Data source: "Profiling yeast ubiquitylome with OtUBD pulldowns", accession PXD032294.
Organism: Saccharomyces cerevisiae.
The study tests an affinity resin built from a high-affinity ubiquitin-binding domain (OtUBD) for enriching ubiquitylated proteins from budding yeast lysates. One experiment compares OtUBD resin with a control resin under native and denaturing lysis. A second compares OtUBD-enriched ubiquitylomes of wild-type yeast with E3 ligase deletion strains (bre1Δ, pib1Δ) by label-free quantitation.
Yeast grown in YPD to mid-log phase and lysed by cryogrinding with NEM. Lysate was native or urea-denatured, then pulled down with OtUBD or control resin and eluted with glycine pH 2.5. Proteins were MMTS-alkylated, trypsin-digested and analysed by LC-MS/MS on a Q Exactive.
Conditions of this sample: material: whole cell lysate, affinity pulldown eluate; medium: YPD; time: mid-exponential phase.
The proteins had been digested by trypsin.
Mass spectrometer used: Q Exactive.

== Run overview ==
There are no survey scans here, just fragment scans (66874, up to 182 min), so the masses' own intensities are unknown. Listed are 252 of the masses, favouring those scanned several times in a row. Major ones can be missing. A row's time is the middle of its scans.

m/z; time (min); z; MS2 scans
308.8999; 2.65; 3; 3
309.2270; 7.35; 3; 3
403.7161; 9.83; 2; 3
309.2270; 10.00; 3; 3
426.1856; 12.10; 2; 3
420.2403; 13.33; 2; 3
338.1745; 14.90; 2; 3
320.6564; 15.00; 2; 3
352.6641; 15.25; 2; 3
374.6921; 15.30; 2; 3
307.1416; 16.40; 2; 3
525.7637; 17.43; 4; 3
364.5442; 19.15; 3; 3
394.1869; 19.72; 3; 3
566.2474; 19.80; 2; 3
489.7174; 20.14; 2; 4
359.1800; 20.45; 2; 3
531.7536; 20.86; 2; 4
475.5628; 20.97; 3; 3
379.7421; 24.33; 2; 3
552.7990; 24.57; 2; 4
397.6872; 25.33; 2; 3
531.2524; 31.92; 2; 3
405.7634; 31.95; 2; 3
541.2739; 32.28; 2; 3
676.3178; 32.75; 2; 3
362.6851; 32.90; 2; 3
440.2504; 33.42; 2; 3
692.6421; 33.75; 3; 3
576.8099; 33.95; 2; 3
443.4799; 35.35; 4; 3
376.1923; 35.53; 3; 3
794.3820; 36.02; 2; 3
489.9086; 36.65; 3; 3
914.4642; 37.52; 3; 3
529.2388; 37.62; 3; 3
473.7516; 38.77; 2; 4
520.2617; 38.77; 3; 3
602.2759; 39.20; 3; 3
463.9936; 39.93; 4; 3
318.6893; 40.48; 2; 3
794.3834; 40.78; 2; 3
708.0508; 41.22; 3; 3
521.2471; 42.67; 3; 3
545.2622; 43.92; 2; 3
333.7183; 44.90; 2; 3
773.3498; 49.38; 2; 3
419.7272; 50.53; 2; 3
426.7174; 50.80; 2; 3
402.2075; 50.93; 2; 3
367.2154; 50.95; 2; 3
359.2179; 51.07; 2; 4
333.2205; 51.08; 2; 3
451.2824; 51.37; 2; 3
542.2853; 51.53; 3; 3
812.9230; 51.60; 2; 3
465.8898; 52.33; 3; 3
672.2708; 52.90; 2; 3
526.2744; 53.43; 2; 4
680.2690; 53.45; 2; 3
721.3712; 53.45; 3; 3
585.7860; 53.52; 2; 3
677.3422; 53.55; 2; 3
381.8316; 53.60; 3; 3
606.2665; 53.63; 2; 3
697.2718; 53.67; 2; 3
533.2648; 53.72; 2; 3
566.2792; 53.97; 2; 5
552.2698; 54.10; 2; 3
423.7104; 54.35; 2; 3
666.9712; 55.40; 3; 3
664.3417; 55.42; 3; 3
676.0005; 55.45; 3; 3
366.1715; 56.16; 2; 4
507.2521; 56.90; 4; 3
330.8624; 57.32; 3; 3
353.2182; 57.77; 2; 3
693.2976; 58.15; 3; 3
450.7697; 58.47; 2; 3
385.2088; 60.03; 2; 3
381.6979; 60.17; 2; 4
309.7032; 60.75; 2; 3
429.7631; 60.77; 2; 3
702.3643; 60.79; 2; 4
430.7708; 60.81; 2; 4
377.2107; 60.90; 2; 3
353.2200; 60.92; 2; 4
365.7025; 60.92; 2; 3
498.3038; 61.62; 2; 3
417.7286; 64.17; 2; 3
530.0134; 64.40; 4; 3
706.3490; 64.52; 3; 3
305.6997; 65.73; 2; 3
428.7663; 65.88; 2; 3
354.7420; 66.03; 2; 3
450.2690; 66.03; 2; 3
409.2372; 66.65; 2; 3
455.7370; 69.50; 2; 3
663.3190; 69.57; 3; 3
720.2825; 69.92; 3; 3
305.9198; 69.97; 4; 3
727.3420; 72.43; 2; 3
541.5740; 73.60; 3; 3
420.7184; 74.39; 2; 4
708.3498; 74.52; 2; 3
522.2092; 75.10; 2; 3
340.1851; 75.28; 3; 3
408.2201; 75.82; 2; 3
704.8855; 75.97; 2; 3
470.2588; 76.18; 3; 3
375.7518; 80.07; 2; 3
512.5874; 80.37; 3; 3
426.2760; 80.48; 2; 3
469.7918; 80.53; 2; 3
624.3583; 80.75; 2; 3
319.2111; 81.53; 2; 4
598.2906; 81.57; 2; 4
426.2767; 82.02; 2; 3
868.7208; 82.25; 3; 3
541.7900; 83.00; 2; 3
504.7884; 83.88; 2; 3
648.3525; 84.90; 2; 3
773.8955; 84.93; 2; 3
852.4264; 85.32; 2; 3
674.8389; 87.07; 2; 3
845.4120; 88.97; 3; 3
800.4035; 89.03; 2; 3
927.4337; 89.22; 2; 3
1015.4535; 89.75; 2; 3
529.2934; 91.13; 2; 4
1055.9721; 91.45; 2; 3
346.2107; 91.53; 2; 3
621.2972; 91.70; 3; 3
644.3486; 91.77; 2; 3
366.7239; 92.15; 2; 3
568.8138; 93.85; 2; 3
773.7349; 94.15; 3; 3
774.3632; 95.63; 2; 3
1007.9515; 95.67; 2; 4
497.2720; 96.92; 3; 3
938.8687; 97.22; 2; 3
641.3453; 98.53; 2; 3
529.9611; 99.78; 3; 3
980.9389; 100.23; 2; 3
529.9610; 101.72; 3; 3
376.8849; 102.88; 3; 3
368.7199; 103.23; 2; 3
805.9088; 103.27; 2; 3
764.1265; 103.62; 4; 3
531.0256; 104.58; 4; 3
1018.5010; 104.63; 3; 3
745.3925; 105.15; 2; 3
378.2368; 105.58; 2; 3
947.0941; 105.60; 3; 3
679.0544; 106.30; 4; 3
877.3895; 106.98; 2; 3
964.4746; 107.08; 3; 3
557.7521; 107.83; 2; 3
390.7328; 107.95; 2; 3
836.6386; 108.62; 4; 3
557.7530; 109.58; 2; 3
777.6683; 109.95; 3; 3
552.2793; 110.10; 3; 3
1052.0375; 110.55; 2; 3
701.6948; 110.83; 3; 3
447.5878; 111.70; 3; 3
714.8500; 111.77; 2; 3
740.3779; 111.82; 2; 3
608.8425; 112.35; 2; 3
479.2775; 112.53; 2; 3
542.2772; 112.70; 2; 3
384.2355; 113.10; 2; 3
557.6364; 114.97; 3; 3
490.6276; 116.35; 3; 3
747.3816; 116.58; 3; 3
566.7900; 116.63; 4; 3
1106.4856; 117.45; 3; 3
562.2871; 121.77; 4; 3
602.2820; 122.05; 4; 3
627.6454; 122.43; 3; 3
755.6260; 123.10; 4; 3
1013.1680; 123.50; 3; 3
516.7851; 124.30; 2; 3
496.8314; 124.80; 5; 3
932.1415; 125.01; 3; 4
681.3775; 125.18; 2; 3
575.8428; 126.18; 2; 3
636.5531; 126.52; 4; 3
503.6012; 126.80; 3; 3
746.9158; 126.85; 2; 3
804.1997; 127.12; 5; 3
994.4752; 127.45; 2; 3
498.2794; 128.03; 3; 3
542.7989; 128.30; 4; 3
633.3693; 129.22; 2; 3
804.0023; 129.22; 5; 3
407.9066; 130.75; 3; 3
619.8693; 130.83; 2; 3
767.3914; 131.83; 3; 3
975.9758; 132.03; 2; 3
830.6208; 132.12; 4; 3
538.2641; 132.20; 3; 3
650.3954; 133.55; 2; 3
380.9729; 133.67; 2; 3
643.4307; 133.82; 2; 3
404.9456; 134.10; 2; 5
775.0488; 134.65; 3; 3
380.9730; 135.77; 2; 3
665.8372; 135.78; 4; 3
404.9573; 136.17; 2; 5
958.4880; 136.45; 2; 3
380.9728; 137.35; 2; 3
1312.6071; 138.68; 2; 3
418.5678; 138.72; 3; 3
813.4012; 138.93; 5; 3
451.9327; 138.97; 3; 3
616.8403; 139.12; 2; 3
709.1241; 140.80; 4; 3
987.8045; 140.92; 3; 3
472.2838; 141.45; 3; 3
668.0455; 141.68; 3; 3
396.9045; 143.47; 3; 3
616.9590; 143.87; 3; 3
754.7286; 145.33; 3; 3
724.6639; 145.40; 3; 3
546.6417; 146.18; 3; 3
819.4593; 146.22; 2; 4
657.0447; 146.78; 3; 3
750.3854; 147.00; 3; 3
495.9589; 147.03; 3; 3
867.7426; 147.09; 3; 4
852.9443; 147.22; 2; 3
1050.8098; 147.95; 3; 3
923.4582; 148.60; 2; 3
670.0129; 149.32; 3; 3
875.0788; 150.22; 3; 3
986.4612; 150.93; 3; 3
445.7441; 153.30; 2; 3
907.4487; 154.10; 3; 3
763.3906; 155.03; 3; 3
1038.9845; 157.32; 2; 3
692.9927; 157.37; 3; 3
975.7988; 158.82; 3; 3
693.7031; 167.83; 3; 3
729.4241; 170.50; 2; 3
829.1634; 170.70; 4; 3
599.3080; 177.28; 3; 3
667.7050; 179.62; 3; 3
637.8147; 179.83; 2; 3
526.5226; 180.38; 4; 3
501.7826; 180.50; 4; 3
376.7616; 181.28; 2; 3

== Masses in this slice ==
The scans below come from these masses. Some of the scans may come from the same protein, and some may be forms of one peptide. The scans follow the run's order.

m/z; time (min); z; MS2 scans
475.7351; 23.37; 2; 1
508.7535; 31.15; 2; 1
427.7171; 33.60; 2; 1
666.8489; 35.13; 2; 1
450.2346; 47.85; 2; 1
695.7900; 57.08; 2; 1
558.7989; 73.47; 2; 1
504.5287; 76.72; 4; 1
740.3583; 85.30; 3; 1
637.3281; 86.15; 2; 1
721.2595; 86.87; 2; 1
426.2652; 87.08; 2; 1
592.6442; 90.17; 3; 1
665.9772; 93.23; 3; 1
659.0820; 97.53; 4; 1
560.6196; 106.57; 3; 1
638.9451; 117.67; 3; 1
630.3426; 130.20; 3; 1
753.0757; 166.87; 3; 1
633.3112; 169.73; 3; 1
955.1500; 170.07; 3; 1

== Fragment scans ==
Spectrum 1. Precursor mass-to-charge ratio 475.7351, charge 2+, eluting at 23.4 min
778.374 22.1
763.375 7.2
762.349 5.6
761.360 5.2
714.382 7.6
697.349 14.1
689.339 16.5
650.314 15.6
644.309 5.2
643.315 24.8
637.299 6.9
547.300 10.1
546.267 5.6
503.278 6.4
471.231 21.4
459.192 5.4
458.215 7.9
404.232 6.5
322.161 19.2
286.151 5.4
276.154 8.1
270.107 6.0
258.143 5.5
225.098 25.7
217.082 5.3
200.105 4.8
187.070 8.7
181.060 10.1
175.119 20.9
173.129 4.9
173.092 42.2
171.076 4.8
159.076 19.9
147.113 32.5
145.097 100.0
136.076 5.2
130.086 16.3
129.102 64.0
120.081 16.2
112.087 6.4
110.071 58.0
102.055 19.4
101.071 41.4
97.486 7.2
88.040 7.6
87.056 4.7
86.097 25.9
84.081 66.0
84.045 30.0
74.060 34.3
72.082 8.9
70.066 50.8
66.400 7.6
Assignments: y1 +K = 147.113; y2 +E = 276.154; y4 +NL = 503.278; y5 +M[Oxidation] = 650.314; y6 +Q = 778.374; b2 +TA = 173.092; y1-H2O = 129.102; y1-NH3 = 130.086; y2-H2O = 258.143; y6-NH3 = 761.360; a1 = 74.060; a2 = 145.097; imm. E-H2O = 84.045; imm. K-NH3 = 84.081; imm. L/I = 86.097; imm. N = 87.056; imm. Q = 101.071; imm. E = 102.055
Peptide candidates: {"TAQM[Oxidation]NLEK": "confident"}
Source protein: Nucleolar pre-ribosomal-associated protein 1 (URB1, P34241)

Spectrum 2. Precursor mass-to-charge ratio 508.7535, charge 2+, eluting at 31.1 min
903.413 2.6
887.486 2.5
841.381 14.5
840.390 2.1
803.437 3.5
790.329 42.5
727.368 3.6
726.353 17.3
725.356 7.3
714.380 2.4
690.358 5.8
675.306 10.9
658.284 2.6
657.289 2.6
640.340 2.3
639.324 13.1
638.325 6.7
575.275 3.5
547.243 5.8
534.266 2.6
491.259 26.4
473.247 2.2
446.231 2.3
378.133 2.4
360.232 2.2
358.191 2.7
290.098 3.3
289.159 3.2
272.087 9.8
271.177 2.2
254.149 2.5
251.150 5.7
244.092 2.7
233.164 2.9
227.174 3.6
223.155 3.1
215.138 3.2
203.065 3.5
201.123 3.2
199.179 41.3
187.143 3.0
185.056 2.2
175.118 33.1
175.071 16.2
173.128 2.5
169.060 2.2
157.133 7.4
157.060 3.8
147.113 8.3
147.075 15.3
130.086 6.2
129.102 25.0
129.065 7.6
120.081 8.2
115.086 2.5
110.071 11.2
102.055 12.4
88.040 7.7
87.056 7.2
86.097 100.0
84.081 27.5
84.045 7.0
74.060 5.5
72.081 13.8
Assignments: y1 +R = 175.118; y2 +N = 289.159; y4 +EE = 547.243; y5 +Q = 675.306; y6 +D = 790.329; y7 +I = 903.413; b2 +LI = 227.174; y5-H2O = 657.289; a2 = 199.179; int(DQ) = 244.092; imm. E-H2O = 84.045; imm. L/I = 86.097; imm. N = 87.056; imm. D = 88.040; imm. E = 102.055
Peptide candidates: {"LIDQEENR": "confident"}
Source protein: Antagonist of mitotic exit network protein 1 (AMN1, P38285)

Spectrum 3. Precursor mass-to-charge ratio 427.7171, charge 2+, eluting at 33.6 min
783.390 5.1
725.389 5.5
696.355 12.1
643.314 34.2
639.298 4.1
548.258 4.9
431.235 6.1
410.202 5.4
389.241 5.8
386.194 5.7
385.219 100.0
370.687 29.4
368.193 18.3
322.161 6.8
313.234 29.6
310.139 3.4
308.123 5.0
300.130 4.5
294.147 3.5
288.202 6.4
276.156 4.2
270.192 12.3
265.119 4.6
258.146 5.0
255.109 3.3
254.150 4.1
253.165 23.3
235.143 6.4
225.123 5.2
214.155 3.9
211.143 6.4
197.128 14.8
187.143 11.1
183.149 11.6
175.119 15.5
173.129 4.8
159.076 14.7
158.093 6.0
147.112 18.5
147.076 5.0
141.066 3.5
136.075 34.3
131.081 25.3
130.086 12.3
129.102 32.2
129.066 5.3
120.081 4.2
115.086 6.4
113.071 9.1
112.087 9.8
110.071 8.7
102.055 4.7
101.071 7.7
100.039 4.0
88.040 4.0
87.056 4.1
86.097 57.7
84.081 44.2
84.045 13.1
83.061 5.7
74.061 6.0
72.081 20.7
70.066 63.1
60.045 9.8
Assignments: y1 +K = 147.112; y2 +E = 276.156; y3 +L = 389.241; y6 +GSY = 696.355; y7 +S = 783.390; b2 +AS = 159.076; y1-H2O = 129.102; y1-NH3 = 130.086; y2-H2O = 258.146; b2-H2O = 141.066; a2 = 131.081; int(GSY) = 308.123; imm. S = 60.045; imm. E-H2O = 84.045; imm. K-NH3 = 84.081; imm. L/I = 86.097; imm. E = 102.055; imm. Y = 136.075
Peptide candidates: {"ASGSYLEK": "confident"}
Source protein: Serine/threonine-protein kinase YPK3 (YPK3, P38070)

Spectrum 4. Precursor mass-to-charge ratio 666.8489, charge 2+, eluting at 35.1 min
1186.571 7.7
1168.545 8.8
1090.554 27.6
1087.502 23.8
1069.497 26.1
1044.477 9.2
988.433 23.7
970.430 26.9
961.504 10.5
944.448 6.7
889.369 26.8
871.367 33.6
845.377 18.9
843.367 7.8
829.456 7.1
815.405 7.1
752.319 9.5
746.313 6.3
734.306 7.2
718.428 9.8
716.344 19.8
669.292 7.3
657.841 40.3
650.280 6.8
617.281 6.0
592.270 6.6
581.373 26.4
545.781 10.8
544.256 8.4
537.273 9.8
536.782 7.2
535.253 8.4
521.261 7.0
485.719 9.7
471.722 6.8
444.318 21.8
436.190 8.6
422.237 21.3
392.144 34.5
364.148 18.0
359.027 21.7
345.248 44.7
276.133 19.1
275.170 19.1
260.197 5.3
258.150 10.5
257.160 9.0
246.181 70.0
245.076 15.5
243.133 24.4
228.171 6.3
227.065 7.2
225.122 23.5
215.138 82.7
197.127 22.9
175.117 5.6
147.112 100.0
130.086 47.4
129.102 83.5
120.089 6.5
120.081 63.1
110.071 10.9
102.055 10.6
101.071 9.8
Assignments: y1 +K = 147.112; y2 +V = 246.181; y3 +V = 345.248; y4 +V = 444.318; y5 +H = 581.373; y6 +H = 718.428; y8 +DQ = 961.504; y9 +E = 1090.554; y9^2+ = 545.781; b2 +EL = 243.133; b6 = 752.319; b7 +H = 889.369; b8 +V = 988.433; b9 +V = 1087.502; b9^2+ = 544.256; b10 +V = 1186.571; y1-H2O = 129.102; y1-NH3 = 130.086; y2-H2O = 228.171; y7-NH3 = 829.456; y9-H2O^2+ = 536.782; y9-NH3^2+ = 537.273; b2-H2O = 225.122; b6-H2O = 734.306; b7-H2O = 871.367; b7-H2O^2+ = 436.190; b8-H2O = 970.430; b8-H2O^2+ = 485.719; b9-H2O = 1069.497; b9-H2O^2+ = 535.253; b10-H2O = 1168.545; a1 = 102.055; a2 = 215.138; precursor-H2O^2+ = 657.841; int(ED-H2O) = 227.065; int(ED) = 245.076; imm. Q = 101.071; imm. H = 110.071
Peptide candidates: {"ELEDQHHVVVK": "confident"}
Source protein: Very-long-chain 3-oxoacyl-CoA reductase (IFA38, P38286) (or a close relative)

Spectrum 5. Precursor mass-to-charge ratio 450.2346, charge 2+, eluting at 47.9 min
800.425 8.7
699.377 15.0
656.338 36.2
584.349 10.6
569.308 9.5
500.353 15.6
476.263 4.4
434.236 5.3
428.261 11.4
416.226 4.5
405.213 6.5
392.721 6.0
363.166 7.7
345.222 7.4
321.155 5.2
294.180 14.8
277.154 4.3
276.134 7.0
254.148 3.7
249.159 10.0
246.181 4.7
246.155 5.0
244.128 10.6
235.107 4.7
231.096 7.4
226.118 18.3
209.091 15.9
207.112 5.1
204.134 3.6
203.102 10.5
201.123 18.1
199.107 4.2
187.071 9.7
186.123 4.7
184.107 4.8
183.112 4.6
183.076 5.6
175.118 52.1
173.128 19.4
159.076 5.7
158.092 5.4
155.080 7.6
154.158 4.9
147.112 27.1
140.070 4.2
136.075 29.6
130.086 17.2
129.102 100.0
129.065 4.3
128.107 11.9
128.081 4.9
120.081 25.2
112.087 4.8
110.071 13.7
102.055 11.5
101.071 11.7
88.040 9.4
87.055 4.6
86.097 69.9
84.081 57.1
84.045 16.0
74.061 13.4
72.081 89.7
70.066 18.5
Assignments: y1 +K = 147.112; y2 +F = 294.180; y4 +FQ = 569.308; y5 +S = 656.338; y6^2+ +K = 392.721; b2 +DK = 244.128; y1-H2O = 129.102; y1-NH3 = 130.086; y2-NH3 = 277.154; y3-NH3 = 405.213; b2-H2O = 226.118; a1 = 88.040; imm. Q-NH3 = 84.045; imm. K-NH3 = 84.081; imm. Q = 101.071; imm. F = 120.081
Peptide candidates: {"DKSFQFK": "confident"}
Source protein: Coatomer subunit delta (RET2, P43621)

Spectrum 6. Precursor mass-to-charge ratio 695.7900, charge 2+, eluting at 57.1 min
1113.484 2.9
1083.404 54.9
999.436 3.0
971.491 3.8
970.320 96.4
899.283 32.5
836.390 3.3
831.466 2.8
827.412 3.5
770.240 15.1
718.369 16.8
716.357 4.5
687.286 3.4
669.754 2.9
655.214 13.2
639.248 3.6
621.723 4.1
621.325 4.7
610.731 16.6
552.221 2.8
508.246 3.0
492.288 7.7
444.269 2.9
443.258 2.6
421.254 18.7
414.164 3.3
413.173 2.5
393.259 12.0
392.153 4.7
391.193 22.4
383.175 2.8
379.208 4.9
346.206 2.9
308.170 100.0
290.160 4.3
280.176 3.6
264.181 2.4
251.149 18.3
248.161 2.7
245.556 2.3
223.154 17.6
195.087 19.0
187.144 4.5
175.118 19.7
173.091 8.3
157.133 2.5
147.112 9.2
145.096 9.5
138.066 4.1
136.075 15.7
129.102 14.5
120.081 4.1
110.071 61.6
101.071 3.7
Assignments: y1 +R = 175.118; y3 +SE = 391.193; y5 +C[Methylthio]D = 655.214; y6 +D = 770.240; y7 +E = 899.283; y8 +A = 970.320; y9 +L = 1083.404; y10^2+ +H = 610.731; y11^2+ +G = 639.248; b3 +IGH = 308.170; b4 +L = 421.254; b5 +A = 492.288; b3-H2O = 290.160; a3 = 280.176; a4 = 393.259; int(GH) = 195.087; int(HL-CO) = 223.154; int(HL) = 251.149; int(GHLA) = 379.208; imm. H = 110.071
Peptide candidates: {"IGHLAEDC[Methylthio]DSER": "confident"}
Source protein: Zinc finger protein GIS2 (GIS2, P53849)

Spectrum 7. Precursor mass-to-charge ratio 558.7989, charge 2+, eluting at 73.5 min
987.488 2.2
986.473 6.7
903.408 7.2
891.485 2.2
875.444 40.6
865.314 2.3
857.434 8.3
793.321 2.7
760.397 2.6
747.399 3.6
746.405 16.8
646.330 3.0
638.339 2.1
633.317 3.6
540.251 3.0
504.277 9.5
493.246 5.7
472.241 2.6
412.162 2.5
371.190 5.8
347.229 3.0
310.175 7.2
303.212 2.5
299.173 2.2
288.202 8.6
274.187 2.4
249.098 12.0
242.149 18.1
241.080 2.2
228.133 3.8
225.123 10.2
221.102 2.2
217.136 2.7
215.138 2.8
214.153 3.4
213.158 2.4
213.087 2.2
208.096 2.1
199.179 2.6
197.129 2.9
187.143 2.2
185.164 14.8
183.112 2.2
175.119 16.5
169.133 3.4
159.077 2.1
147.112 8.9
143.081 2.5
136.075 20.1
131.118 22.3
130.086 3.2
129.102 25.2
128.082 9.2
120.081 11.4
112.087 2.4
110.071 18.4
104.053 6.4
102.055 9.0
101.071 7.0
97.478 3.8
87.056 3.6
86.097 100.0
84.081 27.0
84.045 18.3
Assignments: y1 +R = 175.119; y2 +L = 288.202; y4 +SE = 504.277; y5 +E = 633.317; y6 +L = 746.405; y7 +E = 875.444; b2 +LQ = 242.149; b3 +E = 371.190; y7-H2O = 857.434; y8-NH3 = 986.473; y8-H2O^2+ = 493.246; b2-NH3 = 225.123; a2 = 214.153; imm. E-H2O = 84.045; imm. L/I = 86.097; imm. Q = 101.071; imm. E = 102.055; imm. R-NH3 = 112.087
Peptide candidates: {"LQELESELR": "confident"}
Source protein: Vacuolar protein sorting-associated protein 64 (VPS64, Q03944)

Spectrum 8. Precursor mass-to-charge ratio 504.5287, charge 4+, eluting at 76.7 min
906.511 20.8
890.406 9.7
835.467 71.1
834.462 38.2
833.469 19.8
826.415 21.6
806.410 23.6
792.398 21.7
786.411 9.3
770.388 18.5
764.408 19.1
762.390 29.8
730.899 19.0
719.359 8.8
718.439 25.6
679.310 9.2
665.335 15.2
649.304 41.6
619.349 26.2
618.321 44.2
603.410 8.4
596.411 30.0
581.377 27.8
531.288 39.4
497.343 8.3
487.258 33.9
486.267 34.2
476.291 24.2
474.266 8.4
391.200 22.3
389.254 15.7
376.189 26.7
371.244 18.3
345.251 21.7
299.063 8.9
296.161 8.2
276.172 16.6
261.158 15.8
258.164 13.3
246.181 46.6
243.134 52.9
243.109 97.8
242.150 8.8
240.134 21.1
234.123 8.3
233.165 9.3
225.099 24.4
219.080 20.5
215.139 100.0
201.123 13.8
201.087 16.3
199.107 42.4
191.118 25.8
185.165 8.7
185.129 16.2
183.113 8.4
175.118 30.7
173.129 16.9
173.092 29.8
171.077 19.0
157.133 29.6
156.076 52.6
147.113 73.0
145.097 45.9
Relative to scan 4, this peptide measures about 682.40 Da heavier. Shared peaks include scan 4's y1, y2, y3, y5 and y6.
Assignments: y1 +K = 147.113; y2 +V = 246.181; y3 +V = 345.251; y3^2+ = 173.129; y5 +HV = 581.377; y6 +H = 718.439; y12^2+ = 730.899; b2 +LE = 243.134; y13-NH3^2+ = 786.411; b3-H2O = 296.161; a2 = 215.139
Peptide candidates: {"LEALQKELEDQHHVVVK": "probable"}
Source protein: Very-long-chain 3-oxoacyl-CoA reductase (IFA38, P38286) (or a close relative)

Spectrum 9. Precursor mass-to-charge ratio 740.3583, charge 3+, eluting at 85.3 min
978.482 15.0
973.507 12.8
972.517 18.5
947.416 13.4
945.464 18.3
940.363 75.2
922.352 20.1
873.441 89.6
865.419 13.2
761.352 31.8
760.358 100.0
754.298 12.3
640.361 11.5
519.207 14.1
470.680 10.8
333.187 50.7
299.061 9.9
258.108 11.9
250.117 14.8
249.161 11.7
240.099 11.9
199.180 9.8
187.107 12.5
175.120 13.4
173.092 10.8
Assignments: y1 +R = 175.120; y3 +GT = 333.187; y8 = 760.358; y9 +I = 873.441; y10 +V = 972.517; y13^2+ +PPL = 640.361; b7 = 754.298; b9 +EG = 940.363; b9^2+ = 470.680; b10^2+ +P = 519.207; b9-H2O = 922.352; int(AT) = 173.092
Peptide candidates: {"HEATAEDEGPPLVIGSPADGTR": "probable"}
Source protein: High-affinity potassium transport protein (TRK1, P12685)

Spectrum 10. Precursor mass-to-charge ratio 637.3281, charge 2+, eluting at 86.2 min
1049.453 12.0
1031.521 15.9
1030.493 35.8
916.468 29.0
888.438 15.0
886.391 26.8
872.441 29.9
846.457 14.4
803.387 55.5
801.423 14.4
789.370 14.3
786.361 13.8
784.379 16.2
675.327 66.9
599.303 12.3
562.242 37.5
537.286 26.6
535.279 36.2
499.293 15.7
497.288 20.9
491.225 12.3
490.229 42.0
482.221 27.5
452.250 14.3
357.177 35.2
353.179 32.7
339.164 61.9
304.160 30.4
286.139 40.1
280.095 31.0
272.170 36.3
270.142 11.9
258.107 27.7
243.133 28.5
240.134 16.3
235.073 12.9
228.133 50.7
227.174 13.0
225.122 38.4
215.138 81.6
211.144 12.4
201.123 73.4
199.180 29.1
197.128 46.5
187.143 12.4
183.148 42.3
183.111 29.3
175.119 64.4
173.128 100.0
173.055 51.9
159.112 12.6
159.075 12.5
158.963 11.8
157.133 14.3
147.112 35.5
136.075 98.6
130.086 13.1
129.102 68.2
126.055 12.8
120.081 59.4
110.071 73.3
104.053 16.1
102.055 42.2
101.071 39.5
Assignments: y1 +R = 175.119; y2 +E = 304.160; y4 +EE = 562.242; y5 +I = 675.327; y6 +Q = 803.387; y7 +L = 916.468; b2 +EL = 243.133; b3 +N = 357.177; y6-NH3 = 786.361; b2-H2O = 225.122; b3-H2O = 339.164; b4-H2O = 452.250; a1 = 102.055; a2 = 215.138; imm. Q = 101.071
Peptide candidates: {"ELNLQIEEER with an M+1 precursor": "confident"}
Source protein: Vacuolar protein sorting-associated protein 64 (VPS64, Q03944)

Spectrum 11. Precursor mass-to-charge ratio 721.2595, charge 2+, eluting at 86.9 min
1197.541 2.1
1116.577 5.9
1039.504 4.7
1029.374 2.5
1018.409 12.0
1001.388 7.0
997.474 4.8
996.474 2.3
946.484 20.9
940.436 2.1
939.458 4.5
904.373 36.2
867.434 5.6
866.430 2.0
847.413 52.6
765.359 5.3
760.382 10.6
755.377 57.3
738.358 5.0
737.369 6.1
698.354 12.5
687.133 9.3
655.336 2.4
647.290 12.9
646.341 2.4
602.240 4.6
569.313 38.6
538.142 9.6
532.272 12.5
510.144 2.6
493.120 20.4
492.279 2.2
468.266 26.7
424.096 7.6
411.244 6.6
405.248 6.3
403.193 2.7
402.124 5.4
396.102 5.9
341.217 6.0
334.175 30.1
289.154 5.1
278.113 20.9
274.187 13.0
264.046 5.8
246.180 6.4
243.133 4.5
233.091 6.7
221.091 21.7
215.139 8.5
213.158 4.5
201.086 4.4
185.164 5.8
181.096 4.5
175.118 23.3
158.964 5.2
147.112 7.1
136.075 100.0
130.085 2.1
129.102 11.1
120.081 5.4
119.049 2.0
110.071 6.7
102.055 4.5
Assignments: y1 +R = 175.118; y2 +V = 274.187; y3 +H = 411.244; y4 +G = 468.266; y5 +T = 569.313; y6 +E = 698.354; y7 +G = 755.377; y8 +C[Methylthio] = 904.373; y9 +N = 1018.409; b3 +[Gln->pyro-Glu]-QC[Methylthio]Y = 424.096; b4 +N = 538.142; b5 +C[Methylthio] = 687.133; y7-H2O = 737.369; y9-NH3 = 1001.388; a3 = 396.102; a4 = 510.144; int(NC[Methylthio]) = 264.046; int(YN) = 278.113; imm. E = 102.055; imm. H = 110.071; imm. Y = 136.075
Peptide candidates: {"[Gln->pyro-Glu]-QC[Methylthio]YNC[Methylthio]GETGHVR": "confident"}
Source protein: Zinc finger protein GIS2 (GIS2, P53849)

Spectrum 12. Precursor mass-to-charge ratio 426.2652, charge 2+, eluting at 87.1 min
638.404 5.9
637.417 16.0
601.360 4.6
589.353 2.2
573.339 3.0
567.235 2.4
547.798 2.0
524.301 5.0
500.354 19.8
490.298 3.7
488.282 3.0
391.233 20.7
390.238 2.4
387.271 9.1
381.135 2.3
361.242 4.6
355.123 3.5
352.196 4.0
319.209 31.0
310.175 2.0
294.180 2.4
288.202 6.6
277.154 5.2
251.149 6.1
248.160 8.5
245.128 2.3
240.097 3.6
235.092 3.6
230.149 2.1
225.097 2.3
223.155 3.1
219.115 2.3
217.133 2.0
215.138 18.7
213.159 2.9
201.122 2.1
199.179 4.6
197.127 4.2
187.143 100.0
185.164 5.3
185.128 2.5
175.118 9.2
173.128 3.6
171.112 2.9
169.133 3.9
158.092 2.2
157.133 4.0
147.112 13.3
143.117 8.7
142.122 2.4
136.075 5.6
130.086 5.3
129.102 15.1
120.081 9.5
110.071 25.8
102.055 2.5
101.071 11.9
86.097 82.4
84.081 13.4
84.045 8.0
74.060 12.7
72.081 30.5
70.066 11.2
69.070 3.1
Assignments: y1 +K = 147.112; y2 +T = 248.160; y3 +L = 361.242; y4 +Y = 524.301; b2 +TL = 215.138; y1-H2O = 129.102; y1-NH3 = 130.086; y2-H2O = 230.149; b2-H2O = 197.127; a1 = 74.060; a2 = 187.143; int(LY) = 277.154; int(LLY) = 390.238; imm. K-NH3 = 84.081; imm. L/I = 86.097; imm. Y = 136.075
Peptide candidates: {"TLLYLTK": "probable"}
Source protein: Nucleolar pre-ribosomal-associated protein 1 (URB1, P34241)

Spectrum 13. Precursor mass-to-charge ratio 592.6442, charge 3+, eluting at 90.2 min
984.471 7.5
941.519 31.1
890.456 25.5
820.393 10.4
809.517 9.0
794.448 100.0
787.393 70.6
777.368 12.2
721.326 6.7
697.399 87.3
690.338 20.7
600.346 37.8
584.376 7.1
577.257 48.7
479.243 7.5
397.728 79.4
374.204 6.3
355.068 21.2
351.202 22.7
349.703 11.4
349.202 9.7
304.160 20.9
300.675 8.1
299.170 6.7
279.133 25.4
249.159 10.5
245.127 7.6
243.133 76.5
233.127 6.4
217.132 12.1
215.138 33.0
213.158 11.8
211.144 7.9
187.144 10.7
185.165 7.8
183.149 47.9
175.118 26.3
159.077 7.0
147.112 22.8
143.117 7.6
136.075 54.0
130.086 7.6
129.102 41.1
Assignments: y1 +R = 175.118; y2 +E = 304.160; y5 +GTD = 577.257; y6 +I = 690.338; y7 +P = 787.393; b6 = 777.368; b7 +I = 890.456; a2 = 249.159; imm. Y = 136.075
Peptide candidates: {"YLQEKDIVPIGTDER": "confident"}
Source protein: tRNA (guanosine(18)-2'-O)-methyltransferase (TRM3, Q07527)

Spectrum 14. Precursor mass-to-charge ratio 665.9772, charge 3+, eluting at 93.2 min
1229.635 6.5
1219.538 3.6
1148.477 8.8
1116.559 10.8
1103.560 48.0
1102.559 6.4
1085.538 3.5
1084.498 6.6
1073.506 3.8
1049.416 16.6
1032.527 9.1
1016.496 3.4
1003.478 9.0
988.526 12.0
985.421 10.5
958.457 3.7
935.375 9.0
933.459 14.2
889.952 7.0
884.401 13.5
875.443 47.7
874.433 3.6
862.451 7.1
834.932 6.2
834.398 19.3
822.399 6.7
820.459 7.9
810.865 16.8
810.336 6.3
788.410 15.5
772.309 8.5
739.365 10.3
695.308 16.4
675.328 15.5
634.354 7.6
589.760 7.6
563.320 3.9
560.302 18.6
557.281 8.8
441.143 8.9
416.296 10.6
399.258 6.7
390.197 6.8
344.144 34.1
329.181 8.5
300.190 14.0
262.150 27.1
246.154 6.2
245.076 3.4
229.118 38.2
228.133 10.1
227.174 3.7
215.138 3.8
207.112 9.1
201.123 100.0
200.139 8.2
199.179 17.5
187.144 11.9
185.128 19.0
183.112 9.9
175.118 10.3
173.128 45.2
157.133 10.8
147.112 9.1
Assignments: y1 +R = 175.118; y2 +S = 262.150; y6 = 695.308; y7 +N[Deamidated] = 810.336; y10^2+ +RPD = 589.760; y14^2+ = 810.865; y15^2+ +F = 884.401; b2 +DL = 229.118; a2 = 201.123
Peptide candidates: {"DLFSQQVRPDN[Deamidated]GNFDSR": "probable"}
Source protein: Vacuolar protein sorting-associated protein 64 (VPS64, Q03944)

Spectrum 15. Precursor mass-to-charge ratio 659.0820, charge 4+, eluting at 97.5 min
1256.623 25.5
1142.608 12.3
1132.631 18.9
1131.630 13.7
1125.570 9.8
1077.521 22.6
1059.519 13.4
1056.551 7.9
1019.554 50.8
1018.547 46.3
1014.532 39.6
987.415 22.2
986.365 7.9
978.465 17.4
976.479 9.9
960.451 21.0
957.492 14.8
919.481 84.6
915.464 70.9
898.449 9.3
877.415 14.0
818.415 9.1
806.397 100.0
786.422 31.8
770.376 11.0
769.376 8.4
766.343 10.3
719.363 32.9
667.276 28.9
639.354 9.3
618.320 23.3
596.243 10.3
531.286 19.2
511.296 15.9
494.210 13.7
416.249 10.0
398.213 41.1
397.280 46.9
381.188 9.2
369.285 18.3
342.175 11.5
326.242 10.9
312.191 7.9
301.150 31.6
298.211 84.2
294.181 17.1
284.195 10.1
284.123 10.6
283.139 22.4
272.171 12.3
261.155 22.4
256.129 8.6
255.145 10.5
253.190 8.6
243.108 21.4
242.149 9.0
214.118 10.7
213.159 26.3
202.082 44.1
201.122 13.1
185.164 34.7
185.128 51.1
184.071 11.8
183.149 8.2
Assignments: y2 +NK = 261.155; y3 +H = 398.213; y4 +I = 511.296; y5 +Q = 639.354; y6 +F = 786.422; y7 +E = 915.464; y8 +V = 1014.532; y10 +NQ = 1256.623; b2 +NS = 202.082; b3 +V = 301.150; y3-NH3 = 381.188; y9-NH3 = 1125.570; y17-H2O^2+ = 957.492; b2-H2O = 184.071; b3-H2O = 283.139; b3-NH3 = 284.123; int(PIT-H2O) = 294.181; int(PIT) = 312.191; int(VNQ) = 342.175
Peptide candidates: {"NSVADGASHGAPITVNQVEFQIHNK": "probable"}
Source protein: Nucleolar pre-ribosomal-associated protein 1 (URB1, P34241)

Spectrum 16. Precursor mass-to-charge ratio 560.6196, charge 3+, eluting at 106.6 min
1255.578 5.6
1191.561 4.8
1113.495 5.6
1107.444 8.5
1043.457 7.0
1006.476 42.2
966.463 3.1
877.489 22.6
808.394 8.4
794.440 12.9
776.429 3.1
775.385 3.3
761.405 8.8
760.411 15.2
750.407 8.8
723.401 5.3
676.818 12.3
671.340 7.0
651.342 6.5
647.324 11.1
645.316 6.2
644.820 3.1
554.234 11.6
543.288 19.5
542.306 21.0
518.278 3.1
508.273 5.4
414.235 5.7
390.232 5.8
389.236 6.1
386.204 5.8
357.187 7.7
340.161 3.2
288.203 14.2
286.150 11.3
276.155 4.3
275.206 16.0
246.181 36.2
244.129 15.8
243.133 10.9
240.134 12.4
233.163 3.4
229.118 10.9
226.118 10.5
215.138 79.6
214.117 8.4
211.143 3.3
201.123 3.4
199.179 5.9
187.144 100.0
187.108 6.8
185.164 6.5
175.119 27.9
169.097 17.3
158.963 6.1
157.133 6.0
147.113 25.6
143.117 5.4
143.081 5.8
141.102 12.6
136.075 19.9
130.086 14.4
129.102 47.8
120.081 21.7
Assignments: y1 +K = 147.113; y2 +V = 246.181; y4 +FD = 508.273; y5 +Y = 671.340; y6 +H = 808.394; y8 +SA = 966.463; y9 +M[Oxidation] = 1113.495; y11 +AA = 1255.578; y12^2+ +P = 676.818; b2 +TL = 215.138; y1-H2O = 129.102; y1-NH3 = 130.086; y12-CH4SO^2+ = 644.820; a2 = 187.144; int(PAA) = 240.134; imm. F = 120.081; imm. Y = 136.075
Peptide candidates: {"TLLPAAM[Oxidation]SAHYFDVK": "confident"}
Source protein: tRNA (guanosine(18)-2'-O)-methyltransferase (TRM3, Q07527)

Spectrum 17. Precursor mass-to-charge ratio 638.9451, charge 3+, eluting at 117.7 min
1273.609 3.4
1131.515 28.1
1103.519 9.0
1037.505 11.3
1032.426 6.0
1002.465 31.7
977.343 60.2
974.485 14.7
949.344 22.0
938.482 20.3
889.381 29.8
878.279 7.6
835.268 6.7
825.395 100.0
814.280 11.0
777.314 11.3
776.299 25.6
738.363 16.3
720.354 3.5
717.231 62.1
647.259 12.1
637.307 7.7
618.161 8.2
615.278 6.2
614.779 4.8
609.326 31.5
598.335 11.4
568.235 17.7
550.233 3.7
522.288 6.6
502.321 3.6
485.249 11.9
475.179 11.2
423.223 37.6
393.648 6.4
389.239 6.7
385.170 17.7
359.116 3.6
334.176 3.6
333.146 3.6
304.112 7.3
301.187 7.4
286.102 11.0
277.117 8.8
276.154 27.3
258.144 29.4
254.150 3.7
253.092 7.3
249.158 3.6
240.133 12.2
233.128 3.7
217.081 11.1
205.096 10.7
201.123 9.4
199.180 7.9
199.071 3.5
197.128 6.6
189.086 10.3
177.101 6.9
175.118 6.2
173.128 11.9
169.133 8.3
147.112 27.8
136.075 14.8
Assignments: y1 +K = 147.112; y2 +E = 276.154; y3 +F = 423.223; y4 +V = 522.288; y5 +S = 609.326; y6 +E = 738.363; y7 +S = 825.395; y8 +I = 938.482; b2 +VT = 201.123; b5 +DHD = 568.235; b6 +C[Methylthio] = 717.231; b6^2+ = 359.116; b7 +P = 814.280; b8 +Y = 977.343; y2-H2O = 258.144; y6-H2O = 720.354; a2 = 173.128; int(TD-CO) = 189.086; int(TD-H2O) = 199.071; int(TD) = 217.081; int(DH) = 253.092; int(FE) = 277.117; int(SES-H2O) = 286.102; int(SES) = 304.112; int(SVF) = 334.176; imm. Y = 136.075
Peptide candidates: {"VTDHDC[Methylthio]PYISESVFEK": "confident"}
Source protein: tRNA (guanosine(18)-2'-O)-methyltransferase (TRM3, Q07527)

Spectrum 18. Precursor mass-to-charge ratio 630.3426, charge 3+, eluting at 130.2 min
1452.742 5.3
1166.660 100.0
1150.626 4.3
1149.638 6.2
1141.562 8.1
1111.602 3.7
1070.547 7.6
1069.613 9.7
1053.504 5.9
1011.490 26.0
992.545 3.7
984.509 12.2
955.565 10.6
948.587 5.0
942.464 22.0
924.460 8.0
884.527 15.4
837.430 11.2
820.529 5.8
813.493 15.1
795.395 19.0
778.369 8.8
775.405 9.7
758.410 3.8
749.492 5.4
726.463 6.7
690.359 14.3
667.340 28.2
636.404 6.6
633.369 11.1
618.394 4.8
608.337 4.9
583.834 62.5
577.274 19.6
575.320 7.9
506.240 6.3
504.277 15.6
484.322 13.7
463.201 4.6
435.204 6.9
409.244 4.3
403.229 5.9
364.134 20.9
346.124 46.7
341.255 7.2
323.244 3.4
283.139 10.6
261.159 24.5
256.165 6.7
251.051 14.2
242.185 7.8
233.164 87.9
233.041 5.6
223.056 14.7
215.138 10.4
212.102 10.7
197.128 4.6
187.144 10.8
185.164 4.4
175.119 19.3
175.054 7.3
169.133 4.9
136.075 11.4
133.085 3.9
Assignments: y1 +R = 175.119; y4 +PLV = 484.322; y6 +NK = 726.463; y7 +S = 813.493; y8 +A = 884.527; y9 +A = 955.565; y10 +N = 1069.613; y11 +P = 1166.660; y11^2+ = 583.834; y12^2+ +V = 633.369; b2 +FI = 261.159; y11-NH3 = 1149.638; y11-NH3^2+ = 575.320; a2 = 233.164; int(VP-CO) = 169.133; int(TL-CO) = 187.144; int(VP) = 197.128; int(PN) = 212.102; int(TL) = 215.138; int(C[Methylthio]T-CO) = 223.056; int(C[Methylthio]T-H2O) = 233.041; int(C[Methylthio]T) = 251.051; int(PNA) = 283.139; int(IC[Methylthio]T-H2O) = 346.124; int(IC[Methylthio]T) = 364.134; int(C[Methylthio]TLV) = 463.201
Peptide candidates: {"FIC[Methylthio]TLVPNAASNKPLVR": "confident"}
Source protein: tRNA (guanosine(18)-2'-O)-methyltransferase (TRM3, Q07527)

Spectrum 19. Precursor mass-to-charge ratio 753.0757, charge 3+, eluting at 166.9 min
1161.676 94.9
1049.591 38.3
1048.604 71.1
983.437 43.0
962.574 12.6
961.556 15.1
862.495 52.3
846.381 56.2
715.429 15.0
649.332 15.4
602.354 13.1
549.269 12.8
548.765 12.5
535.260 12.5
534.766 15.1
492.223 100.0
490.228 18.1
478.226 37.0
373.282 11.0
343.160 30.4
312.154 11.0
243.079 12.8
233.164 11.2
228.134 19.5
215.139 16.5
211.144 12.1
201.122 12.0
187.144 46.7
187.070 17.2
Assignments: y3 +ILK = 373.282; y3^2+ = 187.144; y5 +ND = 602.354; y6 +I = 715.429; y7 +F = 862.495; y8 +V = 961.556; y9 +S = 1048.604; y10 +L = 1161.676; b2 +AD = 187.070; b8 = 846.381; b9 +H = 983.437; b9^2+ = 492.223; b10^2+ +I = 548.765; int(LS) = 201.122; int(IN) = 228.134; int(IND) = 343.160; int(FIND) = 490.228; b10^2+ isotope = 549.269
Peptide candidates: {"ADSDKLSEHILSVFINDILK": "confident"}
Source protein: Nucleolar pre-ribosomal-associated protein 1 (URB1, P34241)

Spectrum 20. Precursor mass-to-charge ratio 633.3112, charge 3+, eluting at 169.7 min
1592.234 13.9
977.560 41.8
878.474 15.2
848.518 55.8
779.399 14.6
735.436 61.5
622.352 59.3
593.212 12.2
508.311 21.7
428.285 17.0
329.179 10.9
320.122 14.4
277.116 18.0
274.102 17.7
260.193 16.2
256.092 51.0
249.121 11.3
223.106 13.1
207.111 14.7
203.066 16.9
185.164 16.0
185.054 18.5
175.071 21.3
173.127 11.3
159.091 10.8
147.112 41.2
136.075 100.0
Assignments: y1 +K = 147.112; y2 +L = 260.193; y4 +TF = 508.311; y5 +N = 622.352; y6 +L = 735.436; y7 +L = 848.518; y8 +E = 977.560; b2 +DS = 203.066; b3 +A = 274.102; b2-H2O = 185.054; b3-H2O = 256.092; b6-H2O = 593.212; a2 = 175.071; int(TF) = 249.121; int(FE) = 277.116; int(LNT) = 329.179; imm. Y = 136.075
Peptide candidates: {"DSAYSSYFELLNTFLK": "confident"}
Source protein: tRNA (guanosine(18)-2'-O)-methyltransferase (TRM3, Q07527)

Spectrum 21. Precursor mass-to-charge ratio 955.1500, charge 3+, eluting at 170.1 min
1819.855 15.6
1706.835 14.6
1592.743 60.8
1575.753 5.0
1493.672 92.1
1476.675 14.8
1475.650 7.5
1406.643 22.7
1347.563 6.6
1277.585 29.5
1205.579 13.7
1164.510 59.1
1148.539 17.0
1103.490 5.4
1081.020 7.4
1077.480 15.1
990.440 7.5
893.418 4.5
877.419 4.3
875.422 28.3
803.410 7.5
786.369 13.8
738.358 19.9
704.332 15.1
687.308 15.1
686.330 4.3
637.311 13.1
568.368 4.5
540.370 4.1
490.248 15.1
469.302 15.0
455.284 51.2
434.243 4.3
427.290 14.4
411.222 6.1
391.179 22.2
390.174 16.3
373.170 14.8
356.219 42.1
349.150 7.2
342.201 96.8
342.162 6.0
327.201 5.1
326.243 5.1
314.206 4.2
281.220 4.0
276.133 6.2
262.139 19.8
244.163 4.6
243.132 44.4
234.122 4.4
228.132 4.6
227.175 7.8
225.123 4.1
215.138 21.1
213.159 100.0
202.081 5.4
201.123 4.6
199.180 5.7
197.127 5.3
Assignments: y2 +DK = 262.139; y3 +E = 391.179; y4 +V = 490.248; y5 +F = 637.311; y6 +T = 738.358; y7 +H = 875.422; y8 +D = 990.440; y9 +S = 1077.480; y10 +S = 1164.510; y11 +I = 1277.585; y12 +E = 1406.643; y13 +S = 1493.672; y14 +V = 1592.743; y16 +NL = 1819.855; y20^2+ = 1148.539; b2 +VL = 213.159; b3 +E = 342.201; b4 +L = 455.284; b5 +L = 568.368; y3-H2O = 373.170; y13-H2O = 1475.650; a3 = 314.206; a4 = 427.290; a5 = 540.370; int(LL-CO) = 199.180; int(LS) = 201.123; int(SN) = 202.081; int(LE-CO) = 215.138; int(LE-H2O) = 225.123; int(LL) = 227.175; int(NL) = 228.132; int(LE) = 243.132; int(FQ) = 276.133; int(NLV) = 327.201; int(SNF) = 349.150; int(LEL) = 356.219; int(NFQ) = 390.174; int(LELL) = 469.302
Peptide candidates: {"VLELLSNFQNLVSEISSDHTFVEDK": "confident"}
Source protein: Coatomer subunit delta (RET2, P43621)

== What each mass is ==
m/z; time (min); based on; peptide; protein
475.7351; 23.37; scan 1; TAQM[Oxidation]NLEK; URB1
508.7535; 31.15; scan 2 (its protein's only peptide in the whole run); LIDQEENR; AMN1 (rests on one peptide)
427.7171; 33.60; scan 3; ASGSYLEK; YPK3
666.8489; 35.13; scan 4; ELEDQHHVVVK; IFA38 (or a close relative)
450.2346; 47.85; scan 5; DKSFQFK; RET2
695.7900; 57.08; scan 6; IGHLAEDC[Methylthio]DSER; GIS2
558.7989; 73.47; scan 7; LQELESELR; VPS64
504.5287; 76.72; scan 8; LEALQKELEDQHHVVVK; IFA38 (or a close relative)
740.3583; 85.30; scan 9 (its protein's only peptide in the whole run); HEATAEDEGPPLVIGSPADGTR; TRK1 (rests on one peptide)
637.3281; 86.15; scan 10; ELNLQIEEER with an M+1 precursor; VPS64
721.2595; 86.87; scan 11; [Gln->pyro-Glu]-QC[Methylthio]YNC[Methylthio]GETGHVR; GIS2
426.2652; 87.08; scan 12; TLLYLTK; URB1
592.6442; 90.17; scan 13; YLQEKDIVPIGTDER; TRM3
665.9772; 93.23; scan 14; DLFSQQVRPDN[Deamidated]GNFDSR; VPS64
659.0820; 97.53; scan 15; NSVADGASHGAPITVNQVEFQIHNK; URB1
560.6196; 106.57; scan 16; TLLPAAM[Oxidation]SAHYFDVK; TRM3
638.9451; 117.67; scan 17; VTDHDC[Methylthio]PYISESVFEK; TRM3
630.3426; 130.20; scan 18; FIC[Methylthio]TLVPNAASNKPLVR; TRM3
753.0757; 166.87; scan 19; ADSDKLSEHILSVFINDILK; URB1
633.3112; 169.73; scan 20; DSAYSSYFELLNTFLK; TRM3
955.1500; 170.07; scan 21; VLELLSNFQNLVSEISSDHTFVEDK; RET2

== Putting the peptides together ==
- Scans 1, 12, 15 and 19: 4 peptides of Nucleolar pre-ribosomal-associated protein 1 (URB1, P34241). These scans cover residues 230-249, 311-335, 1161-1167 and 1492-1499 of its 1764 residues.
- Scans 4 and 8: 2 peptides of Very-long-chain 3-oxoacyl-CoA reductase (IFA38, P38286). These scans cover residues 99-115 of its 347 residues. Each could also come from a close relative.
- Scans 5 and 21: 2 peptides of Coatomer subunit delta (RET2, P43621). These scans cover residues 29-53 and 342-348 of its 546 residues.
- Scans 6 and 11: 2 peptides of Zinc finger protein GIS2 (GIS2, P53849). These scans cover residues 12-23 and 48-59 of its 153 residues.
- Scans 7, 10 and 14: 3 peptides of Vacuolar protein sorting-associated protein 64 (VPS64, Q03944). These scans cover residues 205-221 and 506-524 of its 604 residues.
- Scans 13, 16, 17, 18 and 20: 5 peptides of tRNA (guanosine(18)-2'-O)-methyltransferase (TRM3, Q07527). These scans cover residues 410-424, 728-743, 1117-1133 and 1203-1233 of its 1436 residues.